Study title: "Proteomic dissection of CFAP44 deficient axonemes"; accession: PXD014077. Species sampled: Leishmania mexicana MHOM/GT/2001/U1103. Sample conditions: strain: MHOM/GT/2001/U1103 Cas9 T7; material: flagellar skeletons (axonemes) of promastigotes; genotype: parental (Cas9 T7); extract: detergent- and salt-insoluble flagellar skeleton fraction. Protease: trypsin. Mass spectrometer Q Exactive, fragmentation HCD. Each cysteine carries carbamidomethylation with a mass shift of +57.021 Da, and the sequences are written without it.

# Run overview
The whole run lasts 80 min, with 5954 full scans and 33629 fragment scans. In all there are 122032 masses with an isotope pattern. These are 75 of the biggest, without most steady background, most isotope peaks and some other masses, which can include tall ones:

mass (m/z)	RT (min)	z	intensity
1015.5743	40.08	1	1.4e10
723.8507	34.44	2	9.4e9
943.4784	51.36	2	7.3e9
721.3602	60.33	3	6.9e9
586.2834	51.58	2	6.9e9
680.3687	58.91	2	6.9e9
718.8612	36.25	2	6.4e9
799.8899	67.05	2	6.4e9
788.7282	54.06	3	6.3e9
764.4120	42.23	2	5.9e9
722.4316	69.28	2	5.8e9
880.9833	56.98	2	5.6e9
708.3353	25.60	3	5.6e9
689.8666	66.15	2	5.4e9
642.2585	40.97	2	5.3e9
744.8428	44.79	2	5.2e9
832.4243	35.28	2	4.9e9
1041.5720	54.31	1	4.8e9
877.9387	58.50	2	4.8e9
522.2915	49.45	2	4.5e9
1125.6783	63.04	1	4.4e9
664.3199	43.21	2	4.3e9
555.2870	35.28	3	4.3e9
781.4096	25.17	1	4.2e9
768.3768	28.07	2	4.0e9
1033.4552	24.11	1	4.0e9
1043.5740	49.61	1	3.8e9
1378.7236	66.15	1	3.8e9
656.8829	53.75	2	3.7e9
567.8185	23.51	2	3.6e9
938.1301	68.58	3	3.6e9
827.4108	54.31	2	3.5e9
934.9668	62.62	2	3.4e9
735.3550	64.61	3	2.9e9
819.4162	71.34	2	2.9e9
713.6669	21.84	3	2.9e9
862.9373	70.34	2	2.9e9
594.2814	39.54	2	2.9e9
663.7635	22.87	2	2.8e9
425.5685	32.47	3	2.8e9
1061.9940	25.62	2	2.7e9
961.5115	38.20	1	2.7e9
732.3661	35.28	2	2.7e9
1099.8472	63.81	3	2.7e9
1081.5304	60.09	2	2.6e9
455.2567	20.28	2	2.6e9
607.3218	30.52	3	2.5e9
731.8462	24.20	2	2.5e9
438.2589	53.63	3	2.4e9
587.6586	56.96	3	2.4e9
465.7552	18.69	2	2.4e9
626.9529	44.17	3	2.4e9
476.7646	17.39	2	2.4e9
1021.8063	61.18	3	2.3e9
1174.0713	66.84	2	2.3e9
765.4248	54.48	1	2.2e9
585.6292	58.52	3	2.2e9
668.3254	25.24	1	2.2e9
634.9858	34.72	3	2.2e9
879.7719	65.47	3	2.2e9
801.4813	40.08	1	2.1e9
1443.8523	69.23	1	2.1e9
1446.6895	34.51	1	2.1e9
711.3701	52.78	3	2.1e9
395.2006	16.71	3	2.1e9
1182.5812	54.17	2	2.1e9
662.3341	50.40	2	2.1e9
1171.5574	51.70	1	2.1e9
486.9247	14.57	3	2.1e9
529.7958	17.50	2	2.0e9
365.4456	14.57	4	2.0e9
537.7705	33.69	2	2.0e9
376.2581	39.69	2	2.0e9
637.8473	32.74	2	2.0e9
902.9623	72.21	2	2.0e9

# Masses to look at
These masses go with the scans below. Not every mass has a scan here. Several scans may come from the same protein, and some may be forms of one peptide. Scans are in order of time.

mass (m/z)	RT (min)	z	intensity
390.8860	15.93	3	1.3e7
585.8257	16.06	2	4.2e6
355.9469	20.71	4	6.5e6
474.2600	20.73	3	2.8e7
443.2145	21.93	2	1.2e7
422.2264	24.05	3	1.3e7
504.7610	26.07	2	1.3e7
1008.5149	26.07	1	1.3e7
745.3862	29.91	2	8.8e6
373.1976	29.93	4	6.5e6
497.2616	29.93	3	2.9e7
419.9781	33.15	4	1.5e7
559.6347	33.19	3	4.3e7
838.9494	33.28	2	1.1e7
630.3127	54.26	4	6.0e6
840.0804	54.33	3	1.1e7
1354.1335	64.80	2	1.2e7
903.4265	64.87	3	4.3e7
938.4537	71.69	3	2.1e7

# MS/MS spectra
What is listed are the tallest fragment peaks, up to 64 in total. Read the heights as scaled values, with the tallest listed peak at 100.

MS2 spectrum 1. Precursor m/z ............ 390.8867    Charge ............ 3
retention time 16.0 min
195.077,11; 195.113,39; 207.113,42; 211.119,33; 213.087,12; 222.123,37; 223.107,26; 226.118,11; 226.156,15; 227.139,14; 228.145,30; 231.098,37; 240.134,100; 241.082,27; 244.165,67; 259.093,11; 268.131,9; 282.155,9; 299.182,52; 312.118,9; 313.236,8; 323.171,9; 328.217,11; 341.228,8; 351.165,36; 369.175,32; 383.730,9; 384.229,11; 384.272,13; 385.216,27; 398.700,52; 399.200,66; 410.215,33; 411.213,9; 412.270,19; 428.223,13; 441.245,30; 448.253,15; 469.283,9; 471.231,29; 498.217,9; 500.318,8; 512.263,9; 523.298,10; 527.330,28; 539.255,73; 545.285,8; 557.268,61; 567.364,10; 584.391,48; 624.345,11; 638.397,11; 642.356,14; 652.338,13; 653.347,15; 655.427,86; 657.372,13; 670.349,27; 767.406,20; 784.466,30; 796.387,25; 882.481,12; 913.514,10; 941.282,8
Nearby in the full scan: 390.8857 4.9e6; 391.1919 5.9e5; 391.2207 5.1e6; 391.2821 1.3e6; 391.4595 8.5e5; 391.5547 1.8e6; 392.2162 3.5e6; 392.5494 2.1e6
Best candidate: EKEEAARLPK
Reliability: 99%
Other contenders: n/a
Source protein: Uncharacterized protein (LMXM_08_29_2560, E9ALG8)
Interpreted peaks:
240.13,b2-H2O
655.43,y6
244.17,y2
399.20,b7-NH3^2+
299.18,internal-AAR
398.70,b7-H2O^2+
584.39,y5
369.18,b3-H2O
784.47,y7
385.22,precursor-NH3^3+
796.39,b7-H2O
412.27,internal-AARL
226.16,y2-H2O
448.25,y8-H2O^2+
227.14,y2-NH3
428.22,internal-EAAR
638.40,y6-NH3
384.23,y7-NH3^2+
328.22,y6^2+
567.36,y5-NH3
913.51,y8
383.73,y7-H2O^2+
498.22,b4-H2O
341.23,internal-ARL

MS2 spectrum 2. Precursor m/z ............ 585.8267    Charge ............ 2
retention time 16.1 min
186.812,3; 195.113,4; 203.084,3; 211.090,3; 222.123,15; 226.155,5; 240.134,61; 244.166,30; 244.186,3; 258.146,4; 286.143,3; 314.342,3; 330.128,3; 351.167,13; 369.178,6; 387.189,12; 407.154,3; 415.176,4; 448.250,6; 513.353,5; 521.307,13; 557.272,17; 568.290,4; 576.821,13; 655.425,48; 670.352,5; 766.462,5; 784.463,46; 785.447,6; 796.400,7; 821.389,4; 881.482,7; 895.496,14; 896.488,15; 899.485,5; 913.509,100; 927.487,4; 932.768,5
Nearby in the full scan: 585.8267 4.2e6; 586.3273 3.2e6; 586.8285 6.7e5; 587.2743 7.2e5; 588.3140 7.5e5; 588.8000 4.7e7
The same neutral mass as scan 1, at another charge and at about the same time. Shared peaks include that scan's y2, y6, y7 and y8.
Best candidate: EKEEAARLPK
Reliability: 99%
Other contenders: n/a
Source protein: Uncharacterized protein (LMXM_08_29_2560, E9ALG8)
Interpreted peaks:
913.51,y8
240.13,b2-H2O
655.43,y6
784.46,y7
244.17,y2
896.49,y8-NH3
895.50,y8-H2O
521.31,y9^2+
576.82,precursor-H2O^2+
387.19,b3
796.40,b7-H2O
448.25,y8-H2O^2+
369.18,b3-H2O
226.16,y2-H2O
766.46,y7-H2O
513.35,y4
927.49,b8
258.15,b2
330.13,internal-EEA

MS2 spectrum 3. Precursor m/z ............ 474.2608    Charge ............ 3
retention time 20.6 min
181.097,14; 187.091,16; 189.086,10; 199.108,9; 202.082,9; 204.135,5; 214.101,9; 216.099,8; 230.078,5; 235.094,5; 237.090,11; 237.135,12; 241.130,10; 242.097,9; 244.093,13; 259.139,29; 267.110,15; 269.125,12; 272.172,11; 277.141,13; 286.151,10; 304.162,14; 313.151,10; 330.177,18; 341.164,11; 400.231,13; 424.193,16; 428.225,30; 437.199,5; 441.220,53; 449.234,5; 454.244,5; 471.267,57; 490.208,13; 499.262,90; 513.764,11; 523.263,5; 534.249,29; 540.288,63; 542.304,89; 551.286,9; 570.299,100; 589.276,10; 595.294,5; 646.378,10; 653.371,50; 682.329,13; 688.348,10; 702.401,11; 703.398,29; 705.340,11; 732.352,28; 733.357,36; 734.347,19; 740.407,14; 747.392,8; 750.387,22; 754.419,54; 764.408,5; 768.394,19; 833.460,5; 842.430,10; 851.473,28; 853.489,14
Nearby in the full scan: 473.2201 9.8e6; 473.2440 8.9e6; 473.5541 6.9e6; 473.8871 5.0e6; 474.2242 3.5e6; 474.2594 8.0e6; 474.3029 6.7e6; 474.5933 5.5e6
Best candidate: REAAAAPTLVHER
Reliability: 99%
Other contenders: n/a
Source protein: Uncharacterized protein (LMXM_08_29_2560, E9ALG8)
Interpreted peaks:
570.30,b6
499.26,b5
542.30,a6
540.29,y4
471.27,a5
754.42,y6
441.22,y3
653.37,y5
428.23,b4
851.47,y7
750.39,b8-H2O
768.39,b8
424.19,y3-NH3
267.11,internal-HE
740.41,a8
304.16,y2
181.10,internal-PT-H2O
277.14,b6-NH3^2+
400.23,a4
269.13,b2-NH3
237.14,internal-VH
241.13,b5-H2O^2+
286.15,b2
199.11,internal-PT
523.26,y4-NH3
833.46,y7-H2O

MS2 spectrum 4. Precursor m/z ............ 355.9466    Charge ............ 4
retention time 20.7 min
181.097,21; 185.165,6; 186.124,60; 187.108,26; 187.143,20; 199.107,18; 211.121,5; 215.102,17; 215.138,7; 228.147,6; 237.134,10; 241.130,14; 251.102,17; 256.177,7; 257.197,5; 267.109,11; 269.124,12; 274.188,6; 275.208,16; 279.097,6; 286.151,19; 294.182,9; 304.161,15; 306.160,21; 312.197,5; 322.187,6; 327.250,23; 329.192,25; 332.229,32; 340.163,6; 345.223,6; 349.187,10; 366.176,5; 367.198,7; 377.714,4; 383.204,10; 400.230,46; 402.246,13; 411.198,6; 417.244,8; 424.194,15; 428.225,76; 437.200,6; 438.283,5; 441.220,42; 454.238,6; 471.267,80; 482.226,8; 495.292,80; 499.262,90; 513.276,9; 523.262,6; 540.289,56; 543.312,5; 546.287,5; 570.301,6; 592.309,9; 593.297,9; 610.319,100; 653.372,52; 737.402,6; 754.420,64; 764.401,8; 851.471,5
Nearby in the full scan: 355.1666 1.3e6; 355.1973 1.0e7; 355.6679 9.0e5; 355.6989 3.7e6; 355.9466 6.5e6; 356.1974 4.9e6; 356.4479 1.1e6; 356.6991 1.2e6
The same neutral mass as scan 3, in a different charge state and at about the same time. Recurring here: scan 3's b5, b6, y2, y3, y4, y5, y6 and y7.
Best candidate: REAAAAPTLVHER
Reliability: 99%
Other contenders: n/a
Source protein: Uncharacterized protein (LMXM_08_29_2560, E9ALG8)
Interpreted peaks:
499.26,b5
471.27,a5
428.23,b4
754.42,y6
540.29,y4
653.37,y5
400.23,a4
441.22,y3
329.19,a3
286.15,b2
304.16,y2
424.19,y3-NH3
241.13,b5-H2O^2+
269.12,b2-NH3
411.20,b4-NH3
340.16,b3-NH3
523.26,y4-NH3
570.30,b6
851.47,y7
366.18,internal-VHE
377.71,y6^2+

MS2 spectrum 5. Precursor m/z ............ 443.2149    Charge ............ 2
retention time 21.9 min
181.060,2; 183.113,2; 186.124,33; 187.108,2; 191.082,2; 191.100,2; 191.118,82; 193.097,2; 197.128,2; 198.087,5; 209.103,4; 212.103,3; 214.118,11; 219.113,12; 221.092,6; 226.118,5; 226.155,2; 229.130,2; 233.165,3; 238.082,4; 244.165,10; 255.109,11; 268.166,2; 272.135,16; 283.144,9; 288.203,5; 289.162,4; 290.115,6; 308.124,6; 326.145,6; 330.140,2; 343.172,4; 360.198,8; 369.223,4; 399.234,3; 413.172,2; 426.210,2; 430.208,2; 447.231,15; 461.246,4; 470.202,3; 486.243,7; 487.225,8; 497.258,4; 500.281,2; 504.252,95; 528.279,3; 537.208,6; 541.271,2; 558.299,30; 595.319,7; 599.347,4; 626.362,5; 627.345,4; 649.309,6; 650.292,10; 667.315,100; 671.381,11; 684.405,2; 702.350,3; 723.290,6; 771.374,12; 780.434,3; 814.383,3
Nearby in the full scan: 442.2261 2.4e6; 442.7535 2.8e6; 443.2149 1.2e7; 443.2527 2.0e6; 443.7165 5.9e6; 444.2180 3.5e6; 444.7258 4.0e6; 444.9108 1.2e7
Best candidate: AFYGSANR
Reliability: 99%
Other contenders: n/a
Source protein: Uncharacterized protein (LMXM_08_29_2560, E9ALG8)
Interpreted peaks:
667.32,y6
504.25,y5
191.12,a2
272.14,y2-NH3
447.23,y4
219.11,b2
650.29,y6-NH3
360.20,y3
487.23,y5-NH3
486.24,y5-H2O
221.09,internal-YG
649.31,y6-H2O
308.12,internal-YGS
290.12,internal-YGS-H2O
289.16,y2
343.17,y3-NH3
814.38,y7
430.21,y4-NH3
330.14,internal-GSAN
193.10,internal-YG-CO

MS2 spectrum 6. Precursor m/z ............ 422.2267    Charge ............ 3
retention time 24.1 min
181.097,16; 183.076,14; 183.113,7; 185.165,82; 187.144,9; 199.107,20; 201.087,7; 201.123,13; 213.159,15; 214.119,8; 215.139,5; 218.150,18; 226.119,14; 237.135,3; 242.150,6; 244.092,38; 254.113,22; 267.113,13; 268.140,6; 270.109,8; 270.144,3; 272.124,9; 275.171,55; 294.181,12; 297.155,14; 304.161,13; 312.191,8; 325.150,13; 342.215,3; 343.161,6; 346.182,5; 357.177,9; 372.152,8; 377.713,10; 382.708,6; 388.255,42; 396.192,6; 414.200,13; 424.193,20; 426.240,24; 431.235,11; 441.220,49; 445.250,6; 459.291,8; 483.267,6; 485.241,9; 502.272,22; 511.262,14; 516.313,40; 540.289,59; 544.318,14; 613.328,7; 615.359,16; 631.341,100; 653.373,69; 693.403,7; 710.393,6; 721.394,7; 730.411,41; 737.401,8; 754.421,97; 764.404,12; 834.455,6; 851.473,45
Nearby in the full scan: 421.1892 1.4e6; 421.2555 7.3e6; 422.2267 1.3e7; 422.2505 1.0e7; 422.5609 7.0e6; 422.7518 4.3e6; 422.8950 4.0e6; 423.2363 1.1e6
Compared with scan 4, the neutral mass is about 156.10 Da lighter. Recurring here: scan 4's y2, y3, y4, y5, y6, y6^2+ and y7. Moved by the same mass: that scan's b4 to 272.12 (b3 here), b5 to 343.16 (b4 here), b6 to 414.20 (b5 here).
Best candidate: EAAAAPTLVHER
Reliability: 99%
Other contenders: n/a
Source protein: Uncharacterized protein (LMXM_08_29_2560, E9ALG8)
Interpreted peaks:
754.42,y6
653.37,y5
540.29,y4
441.22,y3
851.47,y7
426.24,y7^2+
254.11,b3-H2O
424.19,y3-NH3
183.08,b2-H2O
304.16,y2
414.20,b5
325.15,b4-H2O
294.18,internal-PTL-H2O
377.71,y6^2+
272.12,b3
312.19,internal-PTL
214.12,internal-AAA
737.40,y6-NH3
201.09,b2
343.16,b4
396.19,b5-H2O
270.14,internal-APT

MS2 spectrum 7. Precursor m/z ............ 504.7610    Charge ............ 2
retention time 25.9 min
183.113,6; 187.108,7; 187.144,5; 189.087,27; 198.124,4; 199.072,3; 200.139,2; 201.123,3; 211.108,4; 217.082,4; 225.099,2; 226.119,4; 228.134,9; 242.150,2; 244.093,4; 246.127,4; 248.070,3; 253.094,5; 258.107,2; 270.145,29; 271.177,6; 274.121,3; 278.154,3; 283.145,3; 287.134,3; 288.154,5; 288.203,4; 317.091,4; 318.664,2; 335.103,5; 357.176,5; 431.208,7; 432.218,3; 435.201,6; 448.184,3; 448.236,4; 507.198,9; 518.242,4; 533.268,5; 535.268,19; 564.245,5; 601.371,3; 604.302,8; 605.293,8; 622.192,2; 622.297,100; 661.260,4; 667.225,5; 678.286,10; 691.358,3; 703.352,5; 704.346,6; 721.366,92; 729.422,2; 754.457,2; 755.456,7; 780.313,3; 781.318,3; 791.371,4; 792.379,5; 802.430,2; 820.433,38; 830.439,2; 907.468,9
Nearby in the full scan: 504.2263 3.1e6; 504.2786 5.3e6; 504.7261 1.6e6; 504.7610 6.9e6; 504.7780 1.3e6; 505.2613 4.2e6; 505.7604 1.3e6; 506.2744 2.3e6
Best candidate: TSVVSSCLR
Reliability: 99%
Other contenders: n/a
Source protein: Uncharacterized protein (LMXM_08_29_2560, E9ALG8)
Interpreted peaks:
622.30,y5
721.37,y6
820.43,y7
270.15,b3-H2O
189.09,b2
535.27,y4
907.47,y8
431.21,y3-NH3
187.11,internal-SV
271.18,y2-NH3
704.35,y6-NH3
335.10,internal-SSC
703.35,y6-H2O
288.15,b3
288.20,y2
317.09,internal-SSC-H2O
518.24,y4-NH3
246.13,internal-CL-CO
448.24,y3
248.07,internal-SC
274.12,internal-CL
448.18,internal-SSCL
802.43,y7-H2O

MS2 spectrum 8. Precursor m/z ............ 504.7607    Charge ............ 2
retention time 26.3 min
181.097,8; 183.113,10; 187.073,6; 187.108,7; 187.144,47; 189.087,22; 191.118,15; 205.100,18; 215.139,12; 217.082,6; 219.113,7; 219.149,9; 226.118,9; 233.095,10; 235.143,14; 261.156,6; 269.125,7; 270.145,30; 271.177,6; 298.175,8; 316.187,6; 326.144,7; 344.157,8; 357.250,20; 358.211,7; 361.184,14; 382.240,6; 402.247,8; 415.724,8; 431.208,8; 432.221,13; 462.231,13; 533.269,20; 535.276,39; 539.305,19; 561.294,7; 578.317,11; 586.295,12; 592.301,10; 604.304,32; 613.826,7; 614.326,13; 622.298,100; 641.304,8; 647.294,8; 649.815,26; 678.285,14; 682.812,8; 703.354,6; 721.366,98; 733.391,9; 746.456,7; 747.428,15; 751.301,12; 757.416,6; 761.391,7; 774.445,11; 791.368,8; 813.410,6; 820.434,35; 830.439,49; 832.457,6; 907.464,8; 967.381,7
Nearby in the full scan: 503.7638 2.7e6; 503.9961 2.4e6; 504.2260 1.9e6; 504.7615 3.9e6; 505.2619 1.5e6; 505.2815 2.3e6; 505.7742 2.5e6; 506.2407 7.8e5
The same precursor as scan 7 and at about the same time. Shared peaks include that scan's b2, y5, y6, y7 and y8.
Best candidate: TSVVSSCLR
Reliability: 99%
Other contenders: n/a
Source protein: Uncharacterized protein (LMXM_08_29_2560, E9ALG8)
Interpreted peaks:
622.30,y5
721.37,y6
820.43,y7
270.15,b3-H2O
189.09,b2
361.18,y6^2+
431.21,y3-NH3
907.46,y8
561.29,b6
703.35,y6-H2O
271.18,y2-NH3

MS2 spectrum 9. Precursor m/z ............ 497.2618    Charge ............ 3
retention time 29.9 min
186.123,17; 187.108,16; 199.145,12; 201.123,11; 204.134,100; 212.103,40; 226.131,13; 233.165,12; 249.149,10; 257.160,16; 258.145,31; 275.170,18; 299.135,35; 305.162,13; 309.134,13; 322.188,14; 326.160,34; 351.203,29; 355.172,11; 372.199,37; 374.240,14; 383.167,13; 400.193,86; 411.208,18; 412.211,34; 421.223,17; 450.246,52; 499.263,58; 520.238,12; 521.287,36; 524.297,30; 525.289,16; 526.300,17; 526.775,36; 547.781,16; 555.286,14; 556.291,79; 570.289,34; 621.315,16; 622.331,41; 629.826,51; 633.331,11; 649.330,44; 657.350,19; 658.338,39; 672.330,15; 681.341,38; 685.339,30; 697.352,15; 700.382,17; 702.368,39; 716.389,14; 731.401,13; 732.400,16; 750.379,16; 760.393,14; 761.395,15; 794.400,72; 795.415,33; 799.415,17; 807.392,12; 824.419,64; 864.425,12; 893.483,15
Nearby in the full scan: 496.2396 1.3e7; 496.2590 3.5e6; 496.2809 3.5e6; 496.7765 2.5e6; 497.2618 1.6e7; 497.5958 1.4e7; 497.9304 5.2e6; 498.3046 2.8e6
Best candidate: RNEVWRPNSFGK
Reliability: 99%
Other contenders: n/a
Source protein: Uncharacterized protein (LMXM_08_29_2560, E9ALG8)
Interpreted peaks:
204.13,y2
400.19,b3
824.42,b6-NH3
499.26,b4
649.33,y6
658.34,y11-H2O^2+
372.20,a3
526.78,b8^2+
299.14,internal-PNS
570.29,b9^2+
685.34,b5
351.20,y3
657.35,a5
421.22,b6^2+
186.12,y2-H2O
187.11,y2-NH3
672.33,b11^2+
383.17,b3-NH3

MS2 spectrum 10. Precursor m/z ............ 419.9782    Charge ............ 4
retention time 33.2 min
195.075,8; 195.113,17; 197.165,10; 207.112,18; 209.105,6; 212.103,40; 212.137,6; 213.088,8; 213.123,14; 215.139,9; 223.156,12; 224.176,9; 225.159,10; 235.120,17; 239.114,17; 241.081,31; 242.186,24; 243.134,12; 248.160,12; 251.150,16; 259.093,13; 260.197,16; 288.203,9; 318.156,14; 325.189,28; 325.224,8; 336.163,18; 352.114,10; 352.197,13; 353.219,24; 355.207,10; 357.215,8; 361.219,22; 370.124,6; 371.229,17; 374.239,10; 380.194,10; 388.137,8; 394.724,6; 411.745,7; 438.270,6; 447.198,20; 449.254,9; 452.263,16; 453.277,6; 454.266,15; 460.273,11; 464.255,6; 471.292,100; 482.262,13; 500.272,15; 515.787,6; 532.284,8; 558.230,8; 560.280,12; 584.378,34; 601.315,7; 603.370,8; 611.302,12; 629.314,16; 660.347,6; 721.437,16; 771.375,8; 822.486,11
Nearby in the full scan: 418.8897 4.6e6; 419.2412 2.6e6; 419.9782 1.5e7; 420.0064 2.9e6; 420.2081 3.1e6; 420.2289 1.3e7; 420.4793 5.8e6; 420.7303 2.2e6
Best candidate: KLEEEEPTHLPNIK
Reliability: 99%
Other contenders: n/a
Source protein: Uncharacterized protein (LMXM_08_29_2560, E9ALG8)
Interpreted peaks:
471.29,y4
212.10,internal-PN
584.38,y5
241.08,internal-EE-H2O
325.19,internal-LPN
353.22,b3-H2O
242.19,b2
361.22,y6^2+
239.11,internal-TH
371.23,b3
629.31,b5
260.20,y2
721.44,y6
251.15,internal-HL
454.27,y4-NH3
500.27,b4
352.20,internal-THL
482.26,b4-H2O
259.09,internal-EE
243.13,internal-LE
611.30,b5-H2O
223.16,internal-HL-CO
822.49,y7
460.27,y8^2+
374.24,y3
225.16,b2-NH3
449.25,internal-PTHL
215.14,internal-LE-CO
224.18,b2-H2O
357.22,y3-NH3
388.14,internal-EEE
411.75,y7^2+
370.12,internal-EEE-H2O
660.35,internal-PTHLPN
438.27,internal-LPNI
515.79,y9-H2O^2+

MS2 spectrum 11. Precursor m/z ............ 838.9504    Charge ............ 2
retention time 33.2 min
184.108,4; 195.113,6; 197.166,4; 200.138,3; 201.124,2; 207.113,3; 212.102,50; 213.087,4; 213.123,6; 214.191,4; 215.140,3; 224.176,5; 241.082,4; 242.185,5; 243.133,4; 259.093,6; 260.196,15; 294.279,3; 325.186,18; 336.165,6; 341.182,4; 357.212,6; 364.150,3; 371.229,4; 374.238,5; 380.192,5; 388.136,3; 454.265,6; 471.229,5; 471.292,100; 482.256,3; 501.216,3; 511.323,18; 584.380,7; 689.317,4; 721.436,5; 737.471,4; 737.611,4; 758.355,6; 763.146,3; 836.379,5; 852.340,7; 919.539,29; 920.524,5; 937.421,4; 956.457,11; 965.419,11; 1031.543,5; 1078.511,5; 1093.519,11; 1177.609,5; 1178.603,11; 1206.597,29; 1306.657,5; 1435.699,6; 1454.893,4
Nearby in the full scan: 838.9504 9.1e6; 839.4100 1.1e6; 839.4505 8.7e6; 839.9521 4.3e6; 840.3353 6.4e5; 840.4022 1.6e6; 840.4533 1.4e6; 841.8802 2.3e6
The same neutral mass as scan 10, in a different charge state and at about the same time. Recurring here: that scan's b2, b3, y2, y3, y4, y5 and y6.
Best candidate: KLEEEEPTHLPNIK
Reliability: 99%
Other contenders: n/a
Source protein: Uncharacterized protein (LMXM_08_29_2560, E9ALG8)
Interpreted peaks:
471.29,y4
212.10,internal-PN
919.54,y8
1206.60,b10
325.19,internal-LPN
260.20,y2
956.46,b8
1093.52,b9
1178.60,a10
584.38,y5
357.21,y3-NH3
259.09,internal-EE
758.36,b6
336.17,internal-PTH
454.27,y4-NH3
1435.70,y12
1306.66,y11
1031.54,y9-NH3
242.19,b2
1177.61,y10
374.24,y3
224.18,b2-H2O
721.44,y6
243.13,internal-LE
214.19,a2
241.08,internal-EE-H2O
184.11,internal-PN-CO
371.23,b3
501.22,internal-LEEE
482.26,b4-H2O
388.14,internal-EEE
215.14,internal-LE-CO

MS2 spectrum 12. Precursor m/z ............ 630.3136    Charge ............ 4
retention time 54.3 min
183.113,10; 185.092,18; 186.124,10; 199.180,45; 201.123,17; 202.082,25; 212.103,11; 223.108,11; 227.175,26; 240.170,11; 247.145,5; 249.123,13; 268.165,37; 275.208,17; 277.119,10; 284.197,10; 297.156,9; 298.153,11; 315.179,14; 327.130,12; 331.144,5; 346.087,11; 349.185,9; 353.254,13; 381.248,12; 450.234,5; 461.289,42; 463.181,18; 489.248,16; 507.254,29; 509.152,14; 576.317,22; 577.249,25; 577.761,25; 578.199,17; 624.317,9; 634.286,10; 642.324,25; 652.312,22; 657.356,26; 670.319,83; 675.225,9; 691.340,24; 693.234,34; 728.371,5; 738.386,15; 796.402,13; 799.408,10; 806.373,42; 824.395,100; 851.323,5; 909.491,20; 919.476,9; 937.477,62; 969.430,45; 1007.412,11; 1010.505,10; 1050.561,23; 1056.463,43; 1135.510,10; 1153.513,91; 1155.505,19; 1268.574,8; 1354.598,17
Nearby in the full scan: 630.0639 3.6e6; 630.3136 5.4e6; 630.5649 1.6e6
Best candidate: KGTYGYPGLLLSNPSYDDDWKK selected as M+1
Reliability: 99%
Other contenders: n/a
Source protein: Uncharacterized protein (LMXM_08_29_2560, E9ALG8)
Interpreted peaks:
824.40,b8
1153.51,y9
670.32,b6
937.48,b9
199.18,internal-LL-CO
969.43,y7
1056.46,y8
806.37,y6
461.29,y3
268.17,internal-PGL
693.23,internal-PSYDDD
507.25,b5
227.18,internal-LL
642.32,a6
202.08,internal-SN
691.34,y5
1050.56,b10
576.32,y4
652.31,b6-H2O
185.09,internal-PS
463.18,internal-PSYD
275.21,y2
201.12,internal-LS
1354.60,y11
489.25,b5-H2O
315.18,internal-WK
509.15,internal-YDDD
796.40,a8
381.25,internal-PGLL
212.10,internal-NP
346.09,internal-DDD
634.29,y10^2+
284.20,internal-GLL
1135.51,y9-H2O
186.12,b2
183.11,internal-LS-H2O
919.48,b9-H2O
450.23,b4

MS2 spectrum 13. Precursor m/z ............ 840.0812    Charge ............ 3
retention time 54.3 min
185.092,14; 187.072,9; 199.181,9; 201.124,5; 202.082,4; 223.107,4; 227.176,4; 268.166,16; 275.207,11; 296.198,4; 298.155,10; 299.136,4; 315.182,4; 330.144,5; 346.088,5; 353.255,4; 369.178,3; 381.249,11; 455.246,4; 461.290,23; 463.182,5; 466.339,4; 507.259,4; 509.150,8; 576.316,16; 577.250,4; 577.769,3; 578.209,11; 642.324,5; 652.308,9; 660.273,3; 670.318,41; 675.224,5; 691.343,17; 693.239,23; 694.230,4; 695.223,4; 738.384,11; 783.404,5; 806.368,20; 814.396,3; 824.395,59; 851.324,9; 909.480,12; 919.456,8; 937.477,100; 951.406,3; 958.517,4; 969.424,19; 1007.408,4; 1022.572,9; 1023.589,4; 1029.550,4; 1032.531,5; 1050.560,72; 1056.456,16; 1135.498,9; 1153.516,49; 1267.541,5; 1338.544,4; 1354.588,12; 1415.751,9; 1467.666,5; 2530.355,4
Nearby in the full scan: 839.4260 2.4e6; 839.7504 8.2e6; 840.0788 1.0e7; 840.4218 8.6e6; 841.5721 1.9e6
Best candidate: KGTYGYPGLLLSNPSYDDDWKK selected as M+1
Reliability: 99%
Other contenders: n/a
Source protein: Uncharacterized protein (LMXM_08_29_2560, E9ALG8)
Interpreted peaks:
937.48,b9
1050.56,b10
824.40,b8
1153.52,y9
670.32,b6
461.29,y3
693.24,internal-PSYDDD
806.37,y6
969.42,y7
691.34,y5
576.32,y4
1056.46,y8
268.17,internal-PGL
185.09,internal-PS
1354.59,y11
909.48,a9
381.25,internal-PGLL
578.21,internal-PSYDD
275.21,y2
1022.57,a10
199.18,internal-LL-CO
652.31,b6-H2O
1135.50,y9-H2O
509.15,internal-YDDD
919.46,b9-H2O
463.18,internal-PSYD
1032.53,b10-H2O
642.32,a6
1267.54,y10
346.09,internal-DDD
201.12,internal-LS
1467.67,y12
227.18,internal-LL
315.18,internal-WK
299.14,internal-SNP
507.26,b5
202.08,internal-SN
951.41,y7-H2O

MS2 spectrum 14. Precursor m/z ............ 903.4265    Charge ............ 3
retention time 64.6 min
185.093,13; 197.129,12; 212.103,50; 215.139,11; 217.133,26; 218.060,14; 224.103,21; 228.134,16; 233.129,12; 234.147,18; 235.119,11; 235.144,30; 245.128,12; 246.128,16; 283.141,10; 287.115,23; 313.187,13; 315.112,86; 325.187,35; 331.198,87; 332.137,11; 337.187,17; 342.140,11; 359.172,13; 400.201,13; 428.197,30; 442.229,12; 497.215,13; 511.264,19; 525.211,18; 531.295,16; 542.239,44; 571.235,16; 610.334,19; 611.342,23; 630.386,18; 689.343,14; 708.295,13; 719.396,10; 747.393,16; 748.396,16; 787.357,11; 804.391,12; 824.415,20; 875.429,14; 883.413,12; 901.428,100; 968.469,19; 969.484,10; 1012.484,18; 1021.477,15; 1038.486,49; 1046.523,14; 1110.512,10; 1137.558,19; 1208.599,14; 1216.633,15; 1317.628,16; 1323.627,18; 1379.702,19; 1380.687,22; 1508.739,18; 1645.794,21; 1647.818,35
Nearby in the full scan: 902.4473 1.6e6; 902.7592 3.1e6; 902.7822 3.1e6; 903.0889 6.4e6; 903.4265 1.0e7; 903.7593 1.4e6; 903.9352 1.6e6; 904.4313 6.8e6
Best candidate: SGEPGCLNPFPNLWVHPDETQPSK selected as M+2
Reliability: 80%
Other contenders: SGEPGCLN(deam)PFPNLWVHPDETQPSK selected as M+1 5%
The 1 Da shift has two readings: isotope or deamidation.
Source protein: Uncharacterized protein (LMXM_08_29_2560, E9ALG8)
Interpreted peaks, assuming the first:
901.43,y8
331.20,y3
315.11,internal-PGC
1038.49,y9
542.24,internal-PGCLN
325.19,internal-LNP
1647.82,y14
428.20,internal-PGCL
611.34,internal-PNLWV isotope
824.42,y14^2+
1137.56,y10
610.33,internal-PNLWV
511.26,internal-PNLW
234.15,y2
1323.63,y11
571.24,internal-PDETQ
748.40,internal-PNLWVH isotope
747.39,internal-PNLWVH
689.34,y6
313.19,y3-H2O
359.17,internal-NPF
883.41,y8-H2O
442.23,y4-NH3
787.36,y7-NH3

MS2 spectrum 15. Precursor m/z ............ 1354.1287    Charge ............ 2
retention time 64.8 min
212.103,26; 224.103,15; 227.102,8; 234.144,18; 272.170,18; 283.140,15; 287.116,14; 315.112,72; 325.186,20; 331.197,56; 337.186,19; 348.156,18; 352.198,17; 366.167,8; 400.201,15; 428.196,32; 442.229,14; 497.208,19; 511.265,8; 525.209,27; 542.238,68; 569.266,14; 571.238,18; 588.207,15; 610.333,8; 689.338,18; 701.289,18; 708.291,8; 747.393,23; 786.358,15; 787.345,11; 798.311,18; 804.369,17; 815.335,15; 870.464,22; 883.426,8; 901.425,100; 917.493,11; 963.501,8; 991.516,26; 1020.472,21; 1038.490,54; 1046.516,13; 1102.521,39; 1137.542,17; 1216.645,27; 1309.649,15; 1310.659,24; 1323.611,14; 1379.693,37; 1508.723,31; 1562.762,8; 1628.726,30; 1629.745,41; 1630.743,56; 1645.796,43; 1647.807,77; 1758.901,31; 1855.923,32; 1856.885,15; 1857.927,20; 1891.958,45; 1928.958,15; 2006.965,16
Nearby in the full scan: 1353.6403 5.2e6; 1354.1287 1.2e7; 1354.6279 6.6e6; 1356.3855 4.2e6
Best candidate: SGEPGCLNPFPNLWVHPDETQPSK selected as M+1
Reliability: 60%
Other contenders: SGEPGCLN(deam)PFPNLWVHPDETQPSK 35%
The 1 Da shift has two readings: isotope or deamidation.
Source protein: Uncharacterized protein (LMXM_08_29_2560, E9ALG8)
Interpreted peaks, assuming the first:
901.43,y8
1647.81,y14
315.11,internal-PGC
542.24,internal-PGCLN
331.20,y3
1038.49,y9
428.20,internal-PGCL
747.39,internal-PNLWVH
1020.47,y9-H2O
325.19,internal-LNP
689.34,y6
571.24,internal-PDETQ
798.31,b8-NH3
234.14,y2
701.29,b7
1137.54,y10
804.37,y7
815.34,b8
786.36,y7-H2O
588.21,b6
1323.61,y11
442.23,y4-NH3
787.35,y7-NH3
511.27,internal-PNLW
883.43,y8-H2O
610.33,internal-PNLWV

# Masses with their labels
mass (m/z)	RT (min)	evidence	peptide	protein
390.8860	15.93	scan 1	EKEEAARLPK	Uncharacterized protein (E9ALG8)
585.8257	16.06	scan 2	EKEEAARLPK	Uncharacterized protein (E9ALG8)
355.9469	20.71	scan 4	REAAAAPTLVHER	Uncharacterized protein (E9ALG8)
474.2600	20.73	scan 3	REAAAAPTLVHER	Uncharacterized protein (E9ALG8)
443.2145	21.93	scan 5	AFYGSANR	Uncharacterized protein (E9ALG8)
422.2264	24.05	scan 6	EAAAAPTLVHER	Uncharacterized protein (E9ALG8)
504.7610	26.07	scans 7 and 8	TSVVSSCLR	Uncharacterized protein (E9ALG8)
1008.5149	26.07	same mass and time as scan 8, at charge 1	TSVVSSCLR	Uncharacterized protein (E9ALG8)
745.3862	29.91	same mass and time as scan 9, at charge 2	RNEVWRPNSFGK	Uncharacterized protein (E9ALG8)
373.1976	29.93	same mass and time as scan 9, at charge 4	RNEVWRPNSFGK	Uncharacterized protein (E9ALG8)
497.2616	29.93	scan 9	RNEVWRPNSFGK	Uncharacterized protein (E9ALG8)
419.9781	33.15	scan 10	KLEEEEPTHLPNIK	Uncharacterized protein (E9ALG8)
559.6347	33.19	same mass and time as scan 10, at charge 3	KLEEEEPTHLPNIK	Uncharacterized protein (E9ALG8)
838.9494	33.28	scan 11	KLEEEEPTHLPNIK	Uncharacterized protein (E9ALG8)
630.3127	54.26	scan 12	KGTYGYPGLLLSNPSYDDDWKK selected as M+1	Uncharacterized protein (E9ALG8)
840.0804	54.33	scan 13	KGTYGYPGLLLSNPSYDDDWKK selected as M+1	Uncharacterized protein (E9ALG8)
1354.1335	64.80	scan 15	SGEPGCLNPFPNLWVHPDETQPSK selected as M+1 (uncertain)	Uncharacterized protein (E9ALG8)
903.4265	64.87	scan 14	SGEPGCLNPFPNLWVHPDETQPSK selected as M+2 (uncertain)	Uncharacterized protein (E9ALG8)
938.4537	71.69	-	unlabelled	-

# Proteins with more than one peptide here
- Scans 1, 2, 3, 4, 5, 6, 7, 8, 9, 10, 11, 12, 13, 14 and 15: 9 peptides of Uncharacterized protein (LMXM_08_29_2560, E9ALG8). These scans cover residues 230-243, 249-270, 337-381 and 391-421 of its 424 residues.